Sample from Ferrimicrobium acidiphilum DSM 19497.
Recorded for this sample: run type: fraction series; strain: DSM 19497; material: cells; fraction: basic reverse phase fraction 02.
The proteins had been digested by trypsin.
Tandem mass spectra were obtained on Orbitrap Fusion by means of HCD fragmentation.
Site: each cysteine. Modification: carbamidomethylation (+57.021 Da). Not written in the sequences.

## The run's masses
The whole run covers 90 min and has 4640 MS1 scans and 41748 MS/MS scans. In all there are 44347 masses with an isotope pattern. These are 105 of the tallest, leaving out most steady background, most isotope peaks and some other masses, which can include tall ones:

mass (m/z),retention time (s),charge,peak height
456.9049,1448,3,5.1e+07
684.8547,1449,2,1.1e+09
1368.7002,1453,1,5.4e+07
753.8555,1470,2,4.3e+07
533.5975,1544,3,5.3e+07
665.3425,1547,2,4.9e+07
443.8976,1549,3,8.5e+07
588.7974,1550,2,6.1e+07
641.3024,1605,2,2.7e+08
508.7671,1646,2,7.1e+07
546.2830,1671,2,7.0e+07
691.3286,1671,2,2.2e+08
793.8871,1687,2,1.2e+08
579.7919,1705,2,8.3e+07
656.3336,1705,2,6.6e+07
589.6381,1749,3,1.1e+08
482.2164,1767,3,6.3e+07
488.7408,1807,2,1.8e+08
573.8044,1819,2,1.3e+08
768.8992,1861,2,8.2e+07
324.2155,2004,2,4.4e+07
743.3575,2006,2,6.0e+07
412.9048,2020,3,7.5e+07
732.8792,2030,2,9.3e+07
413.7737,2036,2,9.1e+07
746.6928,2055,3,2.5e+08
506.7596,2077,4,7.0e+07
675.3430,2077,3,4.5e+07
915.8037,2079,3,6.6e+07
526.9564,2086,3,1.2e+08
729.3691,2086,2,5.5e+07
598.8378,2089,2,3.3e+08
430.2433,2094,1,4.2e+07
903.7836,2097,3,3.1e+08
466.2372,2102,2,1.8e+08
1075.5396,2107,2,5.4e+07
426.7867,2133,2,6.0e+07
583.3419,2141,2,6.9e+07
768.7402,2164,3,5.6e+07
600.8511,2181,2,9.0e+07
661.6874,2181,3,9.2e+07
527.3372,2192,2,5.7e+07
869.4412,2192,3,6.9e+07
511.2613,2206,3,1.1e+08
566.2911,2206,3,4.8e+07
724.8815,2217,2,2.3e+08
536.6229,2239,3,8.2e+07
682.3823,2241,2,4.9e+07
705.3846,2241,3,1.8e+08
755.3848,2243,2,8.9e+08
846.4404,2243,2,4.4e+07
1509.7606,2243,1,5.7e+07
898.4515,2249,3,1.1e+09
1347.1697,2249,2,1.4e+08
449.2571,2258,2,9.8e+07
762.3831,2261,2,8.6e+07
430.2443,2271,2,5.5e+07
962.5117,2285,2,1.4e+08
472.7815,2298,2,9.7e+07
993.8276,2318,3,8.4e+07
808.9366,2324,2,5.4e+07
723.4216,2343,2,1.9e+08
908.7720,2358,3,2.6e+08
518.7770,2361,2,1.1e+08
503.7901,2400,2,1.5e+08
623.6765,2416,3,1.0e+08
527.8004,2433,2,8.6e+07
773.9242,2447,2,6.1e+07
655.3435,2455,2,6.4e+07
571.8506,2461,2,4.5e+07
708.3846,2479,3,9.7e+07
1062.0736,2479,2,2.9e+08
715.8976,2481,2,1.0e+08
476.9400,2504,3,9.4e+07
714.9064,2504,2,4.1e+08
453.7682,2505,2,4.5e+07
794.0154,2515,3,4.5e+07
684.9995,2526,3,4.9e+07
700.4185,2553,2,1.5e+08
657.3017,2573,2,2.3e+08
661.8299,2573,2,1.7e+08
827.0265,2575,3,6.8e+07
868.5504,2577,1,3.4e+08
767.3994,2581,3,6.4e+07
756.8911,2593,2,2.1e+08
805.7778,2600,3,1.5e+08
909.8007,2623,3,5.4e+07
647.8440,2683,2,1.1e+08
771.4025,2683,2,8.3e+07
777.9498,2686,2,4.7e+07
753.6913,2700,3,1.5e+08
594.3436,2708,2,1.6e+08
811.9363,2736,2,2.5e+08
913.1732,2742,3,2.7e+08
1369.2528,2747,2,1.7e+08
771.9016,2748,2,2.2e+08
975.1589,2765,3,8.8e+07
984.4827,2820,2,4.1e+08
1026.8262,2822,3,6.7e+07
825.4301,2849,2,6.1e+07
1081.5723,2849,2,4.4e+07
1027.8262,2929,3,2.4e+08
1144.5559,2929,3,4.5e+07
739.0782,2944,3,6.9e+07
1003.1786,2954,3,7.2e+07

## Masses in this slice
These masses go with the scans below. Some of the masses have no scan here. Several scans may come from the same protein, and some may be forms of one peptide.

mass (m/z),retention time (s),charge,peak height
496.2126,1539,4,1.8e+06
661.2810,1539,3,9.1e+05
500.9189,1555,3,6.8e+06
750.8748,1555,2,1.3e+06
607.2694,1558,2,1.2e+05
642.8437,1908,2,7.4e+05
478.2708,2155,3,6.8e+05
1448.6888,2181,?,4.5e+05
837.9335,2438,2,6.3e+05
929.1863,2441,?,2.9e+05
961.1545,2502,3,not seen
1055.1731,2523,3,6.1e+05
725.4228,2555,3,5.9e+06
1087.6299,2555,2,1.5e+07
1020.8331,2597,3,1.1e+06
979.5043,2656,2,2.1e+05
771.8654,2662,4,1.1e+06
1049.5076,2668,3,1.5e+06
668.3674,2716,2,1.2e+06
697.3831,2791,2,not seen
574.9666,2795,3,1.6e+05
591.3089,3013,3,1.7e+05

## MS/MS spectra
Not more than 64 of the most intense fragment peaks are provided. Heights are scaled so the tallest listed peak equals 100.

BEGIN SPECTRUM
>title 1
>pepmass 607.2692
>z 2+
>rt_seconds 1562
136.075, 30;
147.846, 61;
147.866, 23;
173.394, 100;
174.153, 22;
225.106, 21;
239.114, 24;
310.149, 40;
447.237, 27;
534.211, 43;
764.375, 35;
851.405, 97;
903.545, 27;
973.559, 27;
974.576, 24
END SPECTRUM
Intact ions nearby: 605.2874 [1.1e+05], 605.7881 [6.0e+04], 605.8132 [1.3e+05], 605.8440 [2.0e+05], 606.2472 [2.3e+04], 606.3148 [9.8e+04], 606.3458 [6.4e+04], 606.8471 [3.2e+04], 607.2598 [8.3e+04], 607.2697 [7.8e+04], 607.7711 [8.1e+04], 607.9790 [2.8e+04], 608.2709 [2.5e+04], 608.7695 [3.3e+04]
Peaks accounted for:
447.237 → y5
764.375 → y8
851.405 → y9
Shortlist:
1. GSSMSSMVSAGGR (0.90)
From: Uncharacterized protein (FEAC_30370, A0A0D8FPM5)

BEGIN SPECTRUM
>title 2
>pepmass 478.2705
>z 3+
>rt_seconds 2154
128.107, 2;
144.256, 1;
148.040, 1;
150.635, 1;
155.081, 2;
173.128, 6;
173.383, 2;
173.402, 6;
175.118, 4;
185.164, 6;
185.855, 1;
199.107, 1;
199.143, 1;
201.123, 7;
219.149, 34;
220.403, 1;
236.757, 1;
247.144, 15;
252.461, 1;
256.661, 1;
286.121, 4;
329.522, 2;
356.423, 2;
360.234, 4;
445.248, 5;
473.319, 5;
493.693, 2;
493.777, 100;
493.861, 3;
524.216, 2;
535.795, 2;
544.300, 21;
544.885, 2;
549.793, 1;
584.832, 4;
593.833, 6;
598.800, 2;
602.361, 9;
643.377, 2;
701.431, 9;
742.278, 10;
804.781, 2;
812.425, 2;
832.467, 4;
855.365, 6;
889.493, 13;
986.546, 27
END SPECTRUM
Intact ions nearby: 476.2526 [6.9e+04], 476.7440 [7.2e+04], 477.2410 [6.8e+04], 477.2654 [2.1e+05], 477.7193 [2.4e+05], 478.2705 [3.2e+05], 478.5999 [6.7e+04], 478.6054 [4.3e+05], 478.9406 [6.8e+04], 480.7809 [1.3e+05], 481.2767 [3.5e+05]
Peaks accounted for:
175.118 → y1
360.234 → y3
473.319 → y4
602.361 → y5
701.431 → y6
832.467 → y7
889.493 → y8
445.248 → y8^2
986.546 → y9
493.777 → y9^2
544.300 → y10^2
593.833 → y11^2
643.377 → y12^2
247.144 → b2
584.832 → y11-H2O^2
219.149 → a2
155.081 → int(PG)
173.128 → int(VT-CO)
199.107 → int(TP)
199.143 → int(VV)
201.123 → int(VT)
286.121 → int(PGM)
Shortlist:
1. FVVTPGMVELGKR (0.99)
From: UDP-N-acetylmuramoyl-tripeptide--D-alanyl-D-alanine ligase (murF, A0A0D8FU40)

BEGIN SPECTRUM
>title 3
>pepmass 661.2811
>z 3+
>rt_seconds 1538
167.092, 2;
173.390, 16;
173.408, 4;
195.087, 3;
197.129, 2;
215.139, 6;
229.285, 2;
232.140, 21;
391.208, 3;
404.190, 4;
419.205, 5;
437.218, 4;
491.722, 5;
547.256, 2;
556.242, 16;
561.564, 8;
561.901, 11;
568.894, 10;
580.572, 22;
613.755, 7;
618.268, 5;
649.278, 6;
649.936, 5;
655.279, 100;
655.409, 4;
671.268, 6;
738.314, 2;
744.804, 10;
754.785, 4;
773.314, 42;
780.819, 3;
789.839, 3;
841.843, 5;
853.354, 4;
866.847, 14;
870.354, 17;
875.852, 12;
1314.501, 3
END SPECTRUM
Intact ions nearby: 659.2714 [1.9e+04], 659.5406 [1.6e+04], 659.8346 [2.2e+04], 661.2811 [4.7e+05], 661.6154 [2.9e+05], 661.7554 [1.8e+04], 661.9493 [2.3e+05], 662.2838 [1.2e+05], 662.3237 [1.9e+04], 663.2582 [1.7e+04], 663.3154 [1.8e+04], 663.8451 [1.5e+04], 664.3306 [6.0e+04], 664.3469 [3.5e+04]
Peaks accounted for:
232.140 → y2
404.190 → y4
491.722 → y9^2
556.242 → y10^2
613.755 → y11^2
671.268 → y12^2
744.804 → y13^2
773.314 → y14^2
841.843 → y15^2
561.564 → y15^3
870.354 → y16^2
580.572 → y16^3
618.268 → y17^3
437.218 → b4
875.852 → b16^2
419.205 → b4-H2O
738.314 → b7-H2O
853.354 → b8-H2O
780.819 → b14-H2O^2
866.847 → b16-H2O^2
215.139 → a2
655.279 → precursor-H2O^3
167.092 → int(GH-CO)
195.087 → int(GH)
561.901 → y15^3 iso1
Shortlist:
1. EIGHGFDDEGSRYDGDGR (0.99)
From: Neutral endopeptidase (pepO, A0A0D8FS07)

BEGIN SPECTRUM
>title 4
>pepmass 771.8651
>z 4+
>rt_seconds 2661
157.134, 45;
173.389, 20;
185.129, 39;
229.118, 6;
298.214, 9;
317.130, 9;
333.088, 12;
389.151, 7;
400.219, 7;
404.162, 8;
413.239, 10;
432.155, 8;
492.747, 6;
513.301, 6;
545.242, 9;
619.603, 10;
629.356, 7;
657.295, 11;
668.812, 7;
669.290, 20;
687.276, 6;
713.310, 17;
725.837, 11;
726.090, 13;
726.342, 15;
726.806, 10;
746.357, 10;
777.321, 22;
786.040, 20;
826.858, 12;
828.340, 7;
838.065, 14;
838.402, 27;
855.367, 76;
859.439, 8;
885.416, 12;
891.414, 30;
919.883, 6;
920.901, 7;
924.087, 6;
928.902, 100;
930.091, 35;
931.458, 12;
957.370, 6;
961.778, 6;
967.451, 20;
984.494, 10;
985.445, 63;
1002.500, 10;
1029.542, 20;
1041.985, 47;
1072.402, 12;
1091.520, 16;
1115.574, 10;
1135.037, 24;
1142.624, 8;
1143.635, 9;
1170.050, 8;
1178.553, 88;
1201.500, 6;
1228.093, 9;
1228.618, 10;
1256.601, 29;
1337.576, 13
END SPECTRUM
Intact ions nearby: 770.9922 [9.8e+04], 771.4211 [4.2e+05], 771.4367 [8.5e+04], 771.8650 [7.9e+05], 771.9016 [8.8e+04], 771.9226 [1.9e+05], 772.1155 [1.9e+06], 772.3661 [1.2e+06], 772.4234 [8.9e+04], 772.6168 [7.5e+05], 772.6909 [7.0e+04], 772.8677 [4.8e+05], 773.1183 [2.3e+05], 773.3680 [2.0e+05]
Peaks accounted for:
713.310 → y6
828.340 → y7
957.370 → y8
1072.402 → y9
1337.576 → y11
669.290 → y11^2
726.806 → y12^2
777.321 → y13^2
826.858 → y14^2
855.367 → y15^2
928.902 → y16^2
619.603 → y16^3
985.445 → y17^2
657.295 → y17^3
1041.985 → y18^2
1091.520 → y19^2
1135.037 → y20^2
1178.553 → y21^2
786.040 → y21^3
1228.093 → y22^2
1256.601 → y23^2
838.065 → y23^3
891.414 → y24^3
967.451 → y26^3
725.837 → y26^4
185.129 → b2
298.214 → b3
413.239 → b4
1002.500 → b10
1115.574 → b11
1170.050 → y21-NH3^2
885.416 → b9-H2O
984.494 → b10-H2O
157.134 → a2
229.118 → int(LD)
317.130 → int(CGV)
333.088 → int(DCG)
389.151 → int(LDC)
404.162 → int(CGVS)
432.155 → int(DCGV)
726.090 → y26^4 iso1
726.342 → y26^4 iso2
838.402 → y23^3 iso1
Shortlist:
1. ALLDCGVSSVLLFGVTDHKDEDGSYACR (0.99)
From: Delta-aminolevulinic acid dehydratase (hemB, A0A0D8FWJ4)

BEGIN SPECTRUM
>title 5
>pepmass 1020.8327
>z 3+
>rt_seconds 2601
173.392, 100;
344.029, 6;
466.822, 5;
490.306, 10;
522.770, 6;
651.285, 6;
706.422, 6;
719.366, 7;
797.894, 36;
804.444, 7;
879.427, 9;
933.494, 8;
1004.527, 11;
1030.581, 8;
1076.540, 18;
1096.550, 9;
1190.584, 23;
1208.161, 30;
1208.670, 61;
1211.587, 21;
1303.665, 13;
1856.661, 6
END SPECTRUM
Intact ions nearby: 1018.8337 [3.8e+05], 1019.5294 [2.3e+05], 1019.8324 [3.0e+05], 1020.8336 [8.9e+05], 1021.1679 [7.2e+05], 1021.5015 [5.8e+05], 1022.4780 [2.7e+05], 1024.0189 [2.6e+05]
Peaks accounted for:
490.306 → y4
719.366 → y6
1076.540 → y10
1190.584 → y11
1303.665 → y12
1096.550 → b10
1211.587 → b11
797.894 → b15^2
879.427 → b16^2
Shortlist:
1. SGIAAHPYWIDPTNAYLNGSNVDNPVFK (0.90)
From: Uncharacterized protein (FEAC_02210, A0A0D8FY17)

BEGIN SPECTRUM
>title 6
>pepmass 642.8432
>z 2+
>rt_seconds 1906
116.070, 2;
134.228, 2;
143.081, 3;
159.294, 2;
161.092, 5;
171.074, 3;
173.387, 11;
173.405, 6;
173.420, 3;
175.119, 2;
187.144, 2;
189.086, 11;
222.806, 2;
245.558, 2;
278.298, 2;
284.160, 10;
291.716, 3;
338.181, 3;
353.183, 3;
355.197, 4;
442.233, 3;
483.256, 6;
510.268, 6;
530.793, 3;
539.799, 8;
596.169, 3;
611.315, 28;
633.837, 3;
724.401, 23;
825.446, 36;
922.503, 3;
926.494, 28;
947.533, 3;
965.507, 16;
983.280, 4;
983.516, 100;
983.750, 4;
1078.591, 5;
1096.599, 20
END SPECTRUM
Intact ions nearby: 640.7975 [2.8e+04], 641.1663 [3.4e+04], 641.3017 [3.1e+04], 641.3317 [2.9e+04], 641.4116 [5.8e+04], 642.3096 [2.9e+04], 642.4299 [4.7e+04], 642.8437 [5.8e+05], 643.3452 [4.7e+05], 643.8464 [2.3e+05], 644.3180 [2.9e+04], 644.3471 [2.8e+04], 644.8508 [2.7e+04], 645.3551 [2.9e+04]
Peaks accounted for:
175.119 → y1
338.181 → y2
510.268 → y4
611.315 → y5
724.401 → y6
825.446 → y7
926.494 → y8
983.516 → y9
1096.599 → y10
189.086 → b2
965.507 → y9-H2O
483.256 → y9-H2O^2
1078.591 → y10-H2O
539.799 → y10-H2O^2
171.074 → b2-H2O
284.160 → b3-H2O
442.233 → b5-H2O
161.092 → a2
633.837 → precursor-H2O^2
Shortlist:
1. STIGTTLTTAYR (0.99)
From: Uncharacterized protein (FEAC_30370, A0A0D8FPM5)

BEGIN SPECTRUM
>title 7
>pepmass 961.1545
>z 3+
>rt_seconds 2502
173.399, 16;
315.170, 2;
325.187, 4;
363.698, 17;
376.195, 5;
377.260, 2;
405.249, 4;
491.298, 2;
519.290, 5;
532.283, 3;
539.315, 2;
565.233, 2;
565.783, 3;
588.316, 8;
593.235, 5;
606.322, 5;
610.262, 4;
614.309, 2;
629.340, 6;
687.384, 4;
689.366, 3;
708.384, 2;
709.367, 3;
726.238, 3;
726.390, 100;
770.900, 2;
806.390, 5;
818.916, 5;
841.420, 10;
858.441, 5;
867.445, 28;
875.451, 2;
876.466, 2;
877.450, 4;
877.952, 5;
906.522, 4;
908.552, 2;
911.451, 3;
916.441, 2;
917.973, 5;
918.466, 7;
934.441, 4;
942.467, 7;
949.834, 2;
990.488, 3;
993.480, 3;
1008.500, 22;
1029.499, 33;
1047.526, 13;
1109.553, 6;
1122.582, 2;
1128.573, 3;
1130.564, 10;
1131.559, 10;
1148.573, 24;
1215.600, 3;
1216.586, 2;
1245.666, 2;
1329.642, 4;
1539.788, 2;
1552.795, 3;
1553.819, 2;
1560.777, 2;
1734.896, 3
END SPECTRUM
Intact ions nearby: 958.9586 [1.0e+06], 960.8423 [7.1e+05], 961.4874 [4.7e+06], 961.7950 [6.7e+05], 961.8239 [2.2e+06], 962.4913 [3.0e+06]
Peaks accounted for:
376.195 → y4
532.283 → y6
629.340 → y7
315.170 → y7^2
726.390 → y8
363.698 → y8^2
841.420 → y9
942.467 → y10
1029.499 → y11
1128.573 → y12
1215.600 → y13
1329.642 → y14
1539.788 → y16
818.916 → y17^2
867.445 → y18^2
917.973 → y19^2
610.262 → b6
806.390 → b8
934.441 → b9
1047.526 → b10
1148.573 → b11
1552.795 → b15
708.384 → y8-H2O
709.367 → y8-NH3
858.441 → y18-H2O^2
593.235 → b6-NH3
916.441 → b9-H2O
1130.564 → b11-H2O
1131.559 → b11-NH3
325.187 → int(PVQ)
405.249 → int(PPPI)
519.290 → int(PPPIN)
606.322 → int(PPPINS)
Shortlist:
1. FSGFGNPVQITPPPINSVSTDPPGVSGGR (0.99)
From: Uncharacterized protein (FEAC_30370, A0A0D8FPM5)

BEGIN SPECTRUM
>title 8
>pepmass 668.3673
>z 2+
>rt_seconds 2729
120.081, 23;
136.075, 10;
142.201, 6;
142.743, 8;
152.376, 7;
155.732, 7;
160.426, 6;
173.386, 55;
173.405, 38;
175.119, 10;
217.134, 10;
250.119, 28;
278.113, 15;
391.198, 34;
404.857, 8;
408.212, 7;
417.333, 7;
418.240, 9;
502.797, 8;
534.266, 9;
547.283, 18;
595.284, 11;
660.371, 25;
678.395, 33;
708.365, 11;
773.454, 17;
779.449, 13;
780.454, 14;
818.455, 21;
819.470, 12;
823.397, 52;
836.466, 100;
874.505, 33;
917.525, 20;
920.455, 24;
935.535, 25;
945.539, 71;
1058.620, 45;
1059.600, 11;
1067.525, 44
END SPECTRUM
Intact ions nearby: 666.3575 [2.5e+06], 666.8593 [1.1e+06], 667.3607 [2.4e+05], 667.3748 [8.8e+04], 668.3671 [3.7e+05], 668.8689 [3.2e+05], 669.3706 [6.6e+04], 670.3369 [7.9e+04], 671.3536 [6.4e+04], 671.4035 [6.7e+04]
Peaks accounted for:
175.119 → y1
418.240 → y4
547.283 → y5
660.371 → y6
773.454 → y7
874.505 → y8
945.539 → y9
1058.620 → y10
278.113 → b2
391.198 → b3
250.119 → a2
136.075 → immonium Y
Shortlist:
1. NYLATLLEGSVR (0.99)
From: UDP-N-acetylmuramoyl-tripeptide--D-alanyl-D-alanine ligase (murF, A0A0D8FU40)
Probable co-eluting peptide: DSGVHVLDPFVGTGSFIVR (3+), giving b6 595.284, y6 678.395, b7 708.365, b8 823.397, y8 836.466, b9 920.455, y9 935.535, b10 1067.525

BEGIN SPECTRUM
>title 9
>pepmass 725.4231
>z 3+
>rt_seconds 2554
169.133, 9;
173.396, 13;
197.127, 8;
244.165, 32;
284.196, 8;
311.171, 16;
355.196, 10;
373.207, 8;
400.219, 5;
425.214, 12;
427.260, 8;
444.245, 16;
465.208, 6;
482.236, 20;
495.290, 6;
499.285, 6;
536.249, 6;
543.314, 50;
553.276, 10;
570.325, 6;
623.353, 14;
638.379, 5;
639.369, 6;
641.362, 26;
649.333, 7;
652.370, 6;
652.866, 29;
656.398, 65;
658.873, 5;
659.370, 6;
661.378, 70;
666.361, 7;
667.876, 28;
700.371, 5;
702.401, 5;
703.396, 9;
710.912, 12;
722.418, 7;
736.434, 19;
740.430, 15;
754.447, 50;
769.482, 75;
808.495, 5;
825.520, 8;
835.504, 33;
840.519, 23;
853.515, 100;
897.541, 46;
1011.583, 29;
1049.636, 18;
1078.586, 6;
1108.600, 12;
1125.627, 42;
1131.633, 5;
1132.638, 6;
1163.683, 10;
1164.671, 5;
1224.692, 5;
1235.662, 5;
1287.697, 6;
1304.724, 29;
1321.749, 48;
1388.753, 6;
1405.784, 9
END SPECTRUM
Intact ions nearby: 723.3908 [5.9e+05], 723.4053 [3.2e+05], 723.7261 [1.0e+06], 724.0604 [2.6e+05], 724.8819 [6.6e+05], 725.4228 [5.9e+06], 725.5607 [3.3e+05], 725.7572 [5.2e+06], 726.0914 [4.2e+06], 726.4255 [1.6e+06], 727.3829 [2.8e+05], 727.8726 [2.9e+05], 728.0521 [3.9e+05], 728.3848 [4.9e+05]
Peaks accounted for:
244.165 → y2
373.207 → y3
444.245 → y4
543.314 → y5
656.398 → y6
769.482 → y7
840.519 → y8
897.541 → y9
1011.583 → y10
1125.627 → y11
1224.692 → y12
1321.749 → y13
661.378 → y13^2
710.912 → y14^2
284.196 → b3
641.362 → b7
754.447 → b8
853.515 → b9
1049.636 → b11
1163.683 → b12
1405.784 → b15
355.196 → y3-H2O
639.369 → y6-NH3
1108.600 → y11-NH3
1304.724 → y13-NH3
652.370 → y13-H2O^2
652.866 → y13-NH3^2
702.401 → y14-NH3^2
495.290 → b6-H2O
623.353 → b7-H2O
736.434 → b8-H2O
835.504 → b9-H2O
1388.753 → b15-NH3
825.520 → a9
169.133 → int(VP-CO)
197.127 → int(VP)
311.171 → int(PVN)
400.219 → int(GTQI)
425.214 → int(PVNN)
482.236 → int(PVNNG)
553.276 → int(PVNNGA)
Shortlist:
1. LGLAGTQIVPVNNGALIVAEPK (0.99)
From: Uncharacterized protein (FEAC_30370, A0A0D8FPM5)

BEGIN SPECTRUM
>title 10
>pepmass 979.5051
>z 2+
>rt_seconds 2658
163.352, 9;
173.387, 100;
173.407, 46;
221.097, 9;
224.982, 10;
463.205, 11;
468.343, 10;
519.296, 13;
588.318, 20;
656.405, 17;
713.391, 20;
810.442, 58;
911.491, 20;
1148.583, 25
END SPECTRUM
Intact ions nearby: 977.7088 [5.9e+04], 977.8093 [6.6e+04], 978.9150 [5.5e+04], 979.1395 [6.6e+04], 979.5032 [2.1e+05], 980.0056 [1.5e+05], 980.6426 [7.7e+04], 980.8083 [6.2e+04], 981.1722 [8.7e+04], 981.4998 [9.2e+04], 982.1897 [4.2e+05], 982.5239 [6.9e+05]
Peaks accounted for:
713.391 → y7
810.442 → y8
911.491 → y9
1148.583 → b11
519.296 → int(PPPIN)
Shortlist:
1. FSGFGNPVQITPPPINSVS (0.60)
From: Uncharacterized protein (FEAC_30370, A0A0D8FPM5), if the peptide is right

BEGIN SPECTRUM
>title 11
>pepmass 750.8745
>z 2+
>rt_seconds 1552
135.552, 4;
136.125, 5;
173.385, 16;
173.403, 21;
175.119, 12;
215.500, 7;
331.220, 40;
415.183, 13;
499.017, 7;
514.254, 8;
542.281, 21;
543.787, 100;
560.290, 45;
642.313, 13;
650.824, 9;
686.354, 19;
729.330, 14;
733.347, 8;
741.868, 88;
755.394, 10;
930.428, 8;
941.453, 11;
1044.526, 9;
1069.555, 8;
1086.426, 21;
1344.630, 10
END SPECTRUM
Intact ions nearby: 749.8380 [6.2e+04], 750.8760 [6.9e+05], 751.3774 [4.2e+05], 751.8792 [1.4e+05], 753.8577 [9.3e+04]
Peaks accounted for:
175.119 → y1
331.220 → y2
560.290 → y5
543.787 → y10^2
686.354 → y13^2
415.183 → b4
514.254 → b5
642.313 → b6
755.394 → b7
941.453 → b9
542.281 → y5-H2O
729.330 → y7-NH3
741.868 → precursor-H2O^2
Shortlist:
1. EAVDVQIADGGDRR (0.99)
From: Delta-aminolevulinic acid dehydratase (hemB, A0A0D8FWJ4)

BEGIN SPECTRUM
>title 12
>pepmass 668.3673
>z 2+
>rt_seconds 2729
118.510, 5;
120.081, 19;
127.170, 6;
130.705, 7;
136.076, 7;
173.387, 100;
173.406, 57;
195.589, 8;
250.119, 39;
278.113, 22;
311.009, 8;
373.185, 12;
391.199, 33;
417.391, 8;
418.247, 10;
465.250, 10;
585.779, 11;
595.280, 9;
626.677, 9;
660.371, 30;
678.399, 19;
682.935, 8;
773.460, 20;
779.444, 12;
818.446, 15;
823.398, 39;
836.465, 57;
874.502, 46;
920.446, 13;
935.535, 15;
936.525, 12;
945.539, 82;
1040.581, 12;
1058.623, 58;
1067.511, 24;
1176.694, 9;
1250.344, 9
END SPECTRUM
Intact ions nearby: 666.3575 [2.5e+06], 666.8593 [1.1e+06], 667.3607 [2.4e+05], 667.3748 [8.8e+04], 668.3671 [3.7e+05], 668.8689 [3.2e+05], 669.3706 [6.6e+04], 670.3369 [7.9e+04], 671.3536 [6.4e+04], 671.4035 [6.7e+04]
Same precursor as scan 8 and at about the same time. The peaks in common include scan 8's b2, b3, y4, y6, y7, y8, y9 and y10.
Peaks accounted for:
418.247 → y4
660.371 → y6
773.460 → y7
874.502 → y8
945.539 → y9
1058.623 → y10
278.113 → b2
391.199 → b3
373.185 → b3-H2O
250.119 → a2
136.076 → immonium Y
Shortlist:
1. NYLATLLEGSVR (0.99)
From: UDP-N-acetylmuramoyl-tripeptide--D-alanyl-D-alanine ligase (murF, A0A0D8FU40)
Probable co-eluting peptide: DSGVHVLDPFVGTGSFIVR (3+), giving y6 678.399, y7 779.444, b8 823.398, y8 836.465, b9 920.446, y9 935.535

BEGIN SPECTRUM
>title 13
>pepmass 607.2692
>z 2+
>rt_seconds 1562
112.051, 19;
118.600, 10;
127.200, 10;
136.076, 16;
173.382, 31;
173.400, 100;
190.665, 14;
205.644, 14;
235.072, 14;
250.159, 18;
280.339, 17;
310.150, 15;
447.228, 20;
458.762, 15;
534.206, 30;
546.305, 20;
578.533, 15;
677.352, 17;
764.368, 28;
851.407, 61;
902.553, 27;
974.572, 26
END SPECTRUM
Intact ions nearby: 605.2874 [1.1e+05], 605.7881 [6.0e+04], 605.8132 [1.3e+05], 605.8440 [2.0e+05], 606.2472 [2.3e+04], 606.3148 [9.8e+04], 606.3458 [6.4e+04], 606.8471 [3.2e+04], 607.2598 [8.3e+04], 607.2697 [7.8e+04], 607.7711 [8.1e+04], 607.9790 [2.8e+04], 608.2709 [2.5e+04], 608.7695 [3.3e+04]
The same precursor as scan 1 and at about the same time. The peaks in common include scan 1's y5, y8 and y9.
Peaks accounted for:
447.228 → y5
546.305 → y6
677.352 → y7
764.368 → y8
851.407 → y9
Shortlist:
1. GSSMSSMVSAGGR (0.90)
From: Uncharacterized protein (FEAC_30370, A0A0D8FPM5)

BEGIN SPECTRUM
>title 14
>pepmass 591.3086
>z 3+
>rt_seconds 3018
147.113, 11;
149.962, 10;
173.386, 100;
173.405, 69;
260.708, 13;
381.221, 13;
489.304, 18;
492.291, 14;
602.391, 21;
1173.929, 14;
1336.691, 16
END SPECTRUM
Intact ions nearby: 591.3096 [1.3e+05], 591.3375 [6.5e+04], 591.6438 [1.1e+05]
Peaks accounted for:
147.113 → y1
489.304 → y5
602.391 → y6
Shortlist:
1. TYNLTSFDDLLATVAK (0.60)
From: Neutral endopeptidase (pepO, A0A0D8FS07), if the peptide is right

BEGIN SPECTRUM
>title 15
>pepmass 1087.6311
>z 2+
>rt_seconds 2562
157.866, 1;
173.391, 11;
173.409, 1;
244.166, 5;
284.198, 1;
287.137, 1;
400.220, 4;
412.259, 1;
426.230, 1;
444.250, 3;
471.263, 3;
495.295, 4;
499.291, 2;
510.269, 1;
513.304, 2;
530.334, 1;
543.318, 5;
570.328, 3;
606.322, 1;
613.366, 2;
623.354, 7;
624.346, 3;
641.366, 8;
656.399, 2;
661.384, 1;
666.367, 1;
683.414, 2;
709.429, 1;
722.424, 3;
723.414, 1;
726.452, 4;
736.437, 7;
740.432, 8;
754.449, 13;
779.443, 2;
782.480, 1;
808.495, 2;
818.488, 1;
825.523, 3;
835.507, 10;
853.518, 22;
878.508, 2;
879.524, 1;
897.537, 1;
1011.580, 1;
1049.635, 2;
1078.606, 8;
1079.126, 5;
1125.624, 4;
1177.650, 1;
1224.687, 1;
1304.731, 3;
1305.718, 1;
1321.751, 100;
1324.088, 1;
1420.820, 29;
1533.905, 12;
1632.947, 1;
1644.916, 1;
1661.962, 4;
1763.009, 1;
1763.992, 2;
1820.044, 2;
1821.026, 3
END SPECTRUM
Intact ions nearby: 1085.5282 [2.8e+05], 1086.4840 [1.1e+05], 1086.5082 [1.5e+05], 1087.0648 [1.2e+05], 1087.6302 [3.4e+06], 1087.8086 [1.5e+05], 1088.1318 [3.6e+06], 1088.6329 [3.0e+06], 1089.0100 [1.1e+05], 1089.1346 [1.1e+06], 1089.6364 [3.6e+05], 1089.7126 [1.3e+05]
The same neutral mass as scan 9, in a different charge state and at about the same time. Shared peaks include that scan's y5, y6, y9, y10, y11, y12, y13 and y13^2.
Peaks accounted for:
244.166 → y2
444.250 → y4
543.318 → y5
656.399 → y6
897.537 → y9
1011.580 → y10
1125.624 → y11
1224.687 → y12
1321.751 → y13
661.384 → y13^2
1420.820 → y14
1533.905 → y15
1661.962 → y16
1763.009 → y17
1820.044 → y18
284.198 → b3
412.259 → b5
513.304 → b6
641.366 → b7
754.449 → b8
853.518 → b9
1049.635 → b11
426.230 → y4-H2O
879.524 → y9-H2O
1304.731 → y13-NH3
1644.916 → y16-NH3
495.295 → b6-H2O
623.354 → b7-H2O
624.346 → b7-NH3
736.437 → b8-H2O
835.507 → b9-H2O
613.366 → a7
726.452 → a8
825.523 → a9
1079.126 → precursor-NH3^2
287.137 → int(GTQ)
400.220 → int(GTQI)
Shortlist:
1. LGLAGTQIVPVNNGALIVAEPK (0.99)
From: Uncharacterized protein (FEAC_30370, A0A0D8FPM5)

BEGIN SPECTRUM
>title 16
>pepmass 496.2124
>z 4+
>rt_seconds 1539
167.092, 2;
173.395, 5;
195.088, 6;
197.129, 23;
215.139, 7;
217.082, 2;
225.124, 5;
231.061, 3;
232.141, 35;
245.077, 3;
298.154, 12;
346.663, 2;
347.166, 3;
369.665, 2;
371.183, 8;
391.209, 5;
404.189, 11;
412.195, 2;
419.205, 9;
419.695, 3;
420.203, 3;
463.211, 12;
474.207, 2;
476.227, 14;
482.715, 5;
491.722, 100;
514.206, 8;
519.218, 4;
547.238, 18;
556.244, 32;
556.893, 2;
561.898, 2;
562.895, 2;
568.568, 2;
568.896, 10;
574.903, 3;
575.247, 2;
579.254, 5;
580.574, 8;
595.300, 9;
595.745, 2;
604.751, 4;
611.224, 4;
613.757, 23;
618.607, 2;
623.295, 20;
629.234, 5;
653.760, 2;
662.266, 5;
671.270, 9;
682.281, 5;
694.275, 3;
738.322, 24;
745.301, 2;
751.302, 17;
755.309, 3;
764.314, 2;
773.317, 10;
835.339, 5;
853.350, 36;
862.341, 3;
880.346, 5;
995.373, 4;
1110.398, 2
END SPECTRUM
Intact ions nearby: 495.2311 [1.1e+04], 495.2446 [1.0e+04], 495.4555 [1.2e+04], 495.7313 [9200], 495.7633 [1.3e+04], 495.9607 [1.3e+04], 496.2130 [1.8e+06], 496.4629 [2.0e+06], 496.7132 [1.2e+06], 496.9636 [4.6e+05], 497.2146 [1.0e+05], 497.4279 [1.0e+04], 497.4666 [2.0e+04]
The same neutral mass as scan 3, in a different charge state and at about the same time. Recurring here: scan 3's y2, y4, y9^2, y10^2, y11^2, y12^2, y14^2 and y16^3.
Peaks accounted for:
232.141 → y2
347.166 → y3
404.189 → y4
519.218 → y5
682.281 → y6
419.695 → y7^2
463.211 → y8^2
491.722 → y9^2
556.244 → y10^2
613.757 → y11^2
671.270 → y12^2
773.317 → y14^2
580.574 → y16^3
482.715 → y9-H2O^2
547.238 → y10-H2O^2
604.751 → y11-H2O^2
662.266 → y12-H2O^2
764.314 → y14-H2O^2
225.124 → b2-H2O
419.205 → b4-H2O
476.227 → b5-H2O
623.295 → b6-H2O
738.322 → b7-H2O
369.665 → b7-H2O^2
853.350 → b8-H2O
215.139 → a2
167.092 → int(GH-CO)
195.088 → int(GH)
217.082 → int(DE-CO)
231.061 → int(DD)
245.077 → int(DE)
Shortlist:
1. EIGHGFDDEGSRYDGDGR (0.99)
From: Neutral endopeptidase (pepO, A0A0D8FS07)

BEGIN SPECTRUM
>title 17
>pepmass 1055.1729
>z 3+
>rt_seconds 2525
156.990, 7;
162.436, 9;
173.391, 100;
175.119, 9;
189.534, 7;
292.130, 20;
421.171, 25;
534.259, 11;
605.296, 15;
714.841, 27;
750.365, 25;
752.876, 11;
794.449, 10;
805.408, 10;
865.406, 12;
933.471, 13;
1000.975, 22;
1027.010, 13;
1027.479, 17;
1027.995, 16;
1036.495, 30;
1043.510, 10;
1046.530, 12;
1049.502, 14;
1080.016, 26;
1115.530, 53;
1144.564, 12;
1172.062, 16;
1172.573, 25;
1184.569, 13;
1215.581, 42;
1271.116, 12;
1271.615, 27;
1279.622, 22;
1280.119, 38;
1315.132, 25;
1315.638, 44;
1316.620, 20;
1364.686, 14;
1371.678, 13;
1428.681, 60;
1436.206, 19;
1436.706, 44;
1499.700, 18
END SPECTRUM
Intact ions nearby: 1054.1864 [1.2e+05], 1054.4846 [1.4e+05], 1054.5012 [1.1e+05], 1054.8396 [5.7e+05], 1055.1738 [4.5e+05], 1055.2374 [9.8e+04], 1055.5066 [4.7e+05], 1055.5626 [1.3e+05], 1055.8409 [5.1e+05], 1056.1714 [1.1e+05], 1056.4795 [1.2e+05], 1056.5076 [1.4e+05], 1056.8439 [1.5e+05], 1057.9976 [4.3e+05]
Peaks accounted for:
175.119 → y1
794.449 → y7
1428.681 → y13
714.841 → y13^2
1499.700 → y14
750.365 → y14^2
865.406 → y16^2
1000.975 → y19^2
1036.495 → y20^2
1080.016 → y21^2
1115.530 → y22^2
1172.062 → y23^2
1215.581 → y24^2
1279.622 → y25^2
1315.132 → y26^2
1371.678 → y27^2
1436.206 → y28^2
292.130 → b2
421.171 → b3
534.259 → b4
605.296 → b5
933.471 → b8
1364.686 → y13-CH4SO
1027.479 → y20-H2O^2
1027.995 → y20-NH3^2
1271.116 → y25-NH3^2
1144.564 → b11-H2O
1172.573 → y23^2 iso1
1271.615 → y25-NH3^2 iso1
1280.119 → y25^2 iso1
1315.638 → y26^2 iso1
1436.706 → y28^2 iso1
Shortlist:
1. YQELAQSLASAGVDMVAPSGMM[Oxidation]DHQVAAIR as its M+1 isotope (0.55)
2. YQELAQSLASAGVDMVAPSGM[Oxidation]MDHQVAAIR as its M+1 isotope (0.40)
From: Delta-aminolevulinic acid dehydratase (hemB, A0A0D8FWJ4)

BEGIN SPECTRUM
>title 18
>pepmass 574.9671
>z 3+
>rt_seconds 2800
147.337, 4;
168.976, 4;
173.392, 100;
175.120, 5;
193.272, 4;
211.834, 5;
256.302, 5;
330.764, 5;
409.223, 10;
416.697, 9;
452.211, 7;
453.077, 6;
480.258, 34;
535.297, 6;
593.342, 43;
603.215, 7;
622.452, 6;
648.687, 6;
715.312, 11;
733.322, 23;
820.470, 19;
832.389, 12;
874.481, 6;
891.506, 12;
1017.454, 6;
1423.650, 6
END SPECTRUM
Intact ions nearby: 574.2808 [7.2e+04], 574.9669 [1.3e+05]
Peaks accounted for:
175.120 → y1
409.223 → y3
480.258 → y4
593.342 → y5
820.470 → y7
891.506 → y8
733.322 → b6
832.389 → b7
874.481 → y8-NH3
603.215 → b5-NH3
715.312 → b6-H2O
Shortlist:
1. QQM[Oxidation]DTLVANLLAAYR (0.99)
From: Neutral endopeptidase (pepO, A0A0D8FS07)

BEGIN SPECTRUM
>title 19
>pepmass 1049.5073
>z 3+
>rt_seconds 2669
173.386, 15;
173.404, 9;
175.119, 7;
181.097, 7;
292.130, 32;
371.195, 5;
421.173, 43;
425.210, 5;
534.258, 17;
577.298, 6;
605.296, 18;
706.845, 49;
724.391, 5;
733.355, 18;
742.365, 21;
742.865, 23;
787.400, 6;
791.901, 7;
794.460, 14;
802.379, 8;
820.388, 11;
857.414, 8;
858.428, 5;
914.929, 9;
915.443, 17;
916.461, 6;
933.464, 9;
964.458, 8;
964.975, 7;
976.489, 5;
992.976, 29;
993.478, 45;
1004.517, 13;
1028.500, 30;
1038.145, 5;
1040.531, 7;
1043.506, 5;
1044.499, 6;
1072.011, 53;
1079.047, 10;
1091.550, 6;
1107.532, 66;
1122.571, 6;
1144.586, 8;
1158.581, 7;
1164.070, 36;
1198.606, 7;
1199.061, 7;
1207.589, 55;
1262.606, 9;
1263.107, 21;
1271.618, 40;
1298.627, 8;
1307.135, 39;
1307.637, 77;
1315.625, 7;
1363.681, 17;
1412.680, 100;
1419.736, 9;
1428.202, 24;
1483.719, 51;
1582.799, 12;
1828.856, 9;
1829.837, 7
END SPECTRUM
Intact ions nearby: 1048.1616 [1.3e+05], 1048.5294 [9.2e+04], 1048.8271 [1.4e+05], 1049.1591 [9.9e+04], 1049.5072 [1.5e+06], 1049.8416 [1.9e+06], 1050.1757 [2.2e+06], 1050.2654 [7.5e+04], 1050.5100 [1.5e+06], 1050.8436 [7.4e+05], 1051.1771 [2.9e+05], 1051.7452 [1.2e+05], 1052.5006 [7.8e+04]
Peaks accounted for:
175.119 → y1
794.460 → y7
1040.531 → y9
1315.625 → y12
1412.680 → y13
706.845 → y13^2
1483.719 → y14
742.365 → y14^2
1582.799 → y15
791.901 → y15^2
857.414 → y16^2
1828.856 → y17
914.929 → y17^2
964.458 → y18^2
992.976 → y19^2
1028.500 → y20^2
1072.011 → y21^2
1107.532 → y22^2
1164.070 → y23^2
1207.589 → y24^2
1271.618 → y25^2
1307.135 → y26^2
1363.681 → y27^2
1428.202 → y28^2
292.130 → b2
421.173 → b3
534.258 → b4
605.296 → b5
733.355 → b6
820.388 → b7
933.464 → b8
1004.517 → b9
1091.550 → b10
1262.606 → y25-H2O^2
1263.107 → y25-NH3^2
1298.627 → y26-NH3^2
802.379 → b7-H2O
577.298 → a5
1043.506 → precursor-H2O^3
371.195 → int(QEL)
742.865 → y14^2 iso1
993.478 → y19^2 iso1
1307.637 → y26^2 iso1
Shortlist:
1. YQELAQSLASAGVDMVAPSGMMDHQVAAIR (0.99)
From: Delta-aminolevulinic acid dehydratase (hemB, A0A0D8FWJ4)

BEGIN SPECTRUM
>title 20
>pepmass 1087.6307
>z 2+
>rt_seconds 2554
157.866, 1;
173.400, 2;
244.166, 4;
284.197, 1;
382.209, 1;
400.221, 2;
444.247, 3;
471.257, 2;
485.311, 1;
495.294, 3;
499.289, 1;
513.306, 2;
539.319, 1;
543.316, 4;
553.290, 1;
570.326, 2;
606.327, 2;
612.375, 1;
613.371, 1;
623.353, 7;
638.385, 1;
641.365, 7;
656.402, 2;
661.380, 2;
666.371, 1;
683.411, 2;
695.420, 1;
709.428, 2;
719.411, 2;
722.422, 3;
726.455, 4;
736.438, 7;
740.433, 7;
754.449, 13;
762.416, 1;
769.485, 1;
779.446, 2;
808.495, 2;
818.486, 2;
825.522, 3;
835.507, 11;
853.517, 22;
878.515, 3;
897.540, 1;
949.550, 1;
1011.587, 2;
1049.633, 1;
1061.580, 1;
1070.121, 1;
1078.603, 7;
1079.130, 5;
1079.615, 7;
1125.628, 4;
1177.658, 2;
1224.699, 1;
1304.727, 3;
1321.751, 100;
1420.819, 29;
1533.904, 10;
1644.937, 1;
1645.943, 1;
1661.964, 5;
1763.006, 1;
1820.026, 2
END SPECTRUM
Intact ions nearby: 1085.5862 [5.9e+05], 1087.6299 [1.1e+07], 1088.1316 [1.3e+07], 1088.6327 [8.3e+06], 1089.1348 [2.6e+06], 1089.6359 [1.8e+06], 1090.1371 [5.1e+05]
The same neutral mass as scan 9, in a different charge state and at about the same time. Shared peaks include scan 9's y6, y7, y9, y10, y11, y12, y13 and y13^2.
Peaks accounted for:
244.166 → y2
444.247 → y4
543.316 → y5
656.402 → y6
769.485 → y7
897.540 → y9
1011.587 → y10
1125.628 → y11
1224.699 → y12
1321.751 → y13
661.380 → y13^2
1420.819 → y14
1533.904 → y15
1661.964 → y16
1763.006 → y17
1820.026 → y18
284.197 → b3
513.306 → b6
641.365 → b7
754.449 → b8
853.517 → b9
1049.633 → b11
638.385 → y6-H2O
1304.727 → y13-NH3
1644.937 → y16-NH3
495.294 → b6-H2O
623.353 → b7-H2O
736.438 → b8-H2O
835.507 → b9-H2O
485.311 → a6
613.371 → a7
726.455 → a8
825.522 → a9
1079.130 → precursor-NH3^2
400.221 → int(GTQI)
1645.943 → y16-NH3 iso1
Shortlist:
1. LGLAGTQIVPVNNGALIVAEPK (0.99)
From: Uncharacterized protein (FEAC_30370, A0A0D8FPM5)

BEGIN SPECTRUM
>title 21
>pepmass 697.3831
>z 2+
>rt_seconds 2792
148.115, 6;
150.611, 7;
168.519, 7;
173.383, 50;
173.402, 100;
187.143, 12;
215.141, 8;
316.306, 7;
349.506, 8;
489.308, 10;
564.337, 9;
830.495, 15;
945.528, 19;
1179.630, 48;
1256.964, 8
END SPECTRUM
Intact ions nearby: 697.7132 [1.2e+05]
Peaks accounted for:
489.308 → y5
830.495 → y8
945.528 → y9
1179.630 → y11
215.141 → b2
187.143 → a2
Shortlist:
1. LTSFDDLLATVAK (0.90)
From: Neutral endopeptidase (pepO, A0A0D8FS07)

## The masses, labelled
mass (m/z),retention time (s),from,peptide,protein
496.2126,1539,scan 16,EIGHGFDDEGSRYDGDGR,pepO
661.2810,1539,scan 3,EIGHGFDDEGSRYDGDGR,pepO
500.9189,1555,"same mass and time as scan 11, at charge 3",EAVDVQIADGGDRR,hemB
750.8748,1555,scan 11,EAVDVQIADGGDRR,hemB
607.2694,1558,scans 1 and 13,GSSMSSMVSAGGR,Uncharacterized protein (A0A0D8FPM5)
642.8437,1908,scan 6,STIGTTLTTAYR,Uncharacterized protein (A0A0D8FPM5)
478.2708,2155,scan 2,FVVTPGMVELGKR,murF
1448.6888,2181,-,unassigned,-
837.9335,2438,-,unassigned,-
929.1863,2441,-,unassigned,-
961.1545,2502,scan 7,FSGFGNPVQITPPPINSVSTDPPGVSGGR,Uncharacterized protein (A0A0D8FPM5)
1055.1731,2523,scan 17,YQELAQSLASAGVDMVAPSGMM[Oxidation]DHQVAAIR as its M+1 isotope (site uncertain),hemB
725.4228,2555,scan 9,LGLAGTQIVPVNNGALIVAEPK,Uncharacterized protein (A0A0D8FPM5)
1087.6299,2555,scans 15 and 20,LGLAGTQIVPVNNGALIVAEPK,Uncharacterized protein (A0A0D8FPM5)
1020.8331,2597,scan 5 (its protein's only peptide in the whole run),SGIAAHPYWIDPTNAYLNGSNVDNPVFK,Uncharacterized protein (A0A0D8FY17) (rests on one peptide)
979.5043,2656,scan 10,FSGFGNPVQITPPPINSVS (uncertain),"Uncharacterized protein (A0A0D8FPM5), if the peptide is right"
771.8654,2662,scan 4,ALLDCGVSSVLLFGVTDHKDEDGSYACR,hemB
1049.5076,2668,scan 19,YQELAQSLASAGVDMVAPSGMMDHQVAAIR,hemB
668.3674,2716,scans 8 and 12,NYLATLLEGSVR,murF
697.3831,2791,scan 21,LTSFDDLLATVAK,pepO
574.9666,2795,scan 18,QQM[Oxidation]DTLVANLLAAYR,pepO
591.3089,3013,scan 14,TYNLTSFDDLLATVAK (uncertain),"pepO, if the peptide is right"

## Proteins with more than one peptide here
- Scans 1, 6, 7, 9, 13, 15 and 20: 4 peptides of Uncharacterized protein (FEAC_30370, A0A0D8FPM5). These scans cover residues 265-276, 345-373, 397-418 and 494-506 of its 709 residues. Scan 10 may belong here too.
- Scans 2, 8 and 12: 2 peptides of UDP-N-acetylmuramoyl-tripeptide--D-alanyl-D-alanine ligase (murF, A0A0D8FU40). These scans cover residues 195-206 and 434-446 of its 529 residues.
- Scans 3, 16, 18 and 21: 3 peptides of Neutral endopeptidase (pepO, A0A0D8FS07). These scans cover residues 221-233, 352-366 and 491-508 of its 655 residues. Scan 14 may belong here too.
- Scans 4, 11, 17 and 19: 3 peptides of Delta-aminolevulinic acid dehydratase (hemB, A0A0D8FWJ4). These scans cover residues 66-93, 148-177 and 207-220 of its 324 residues.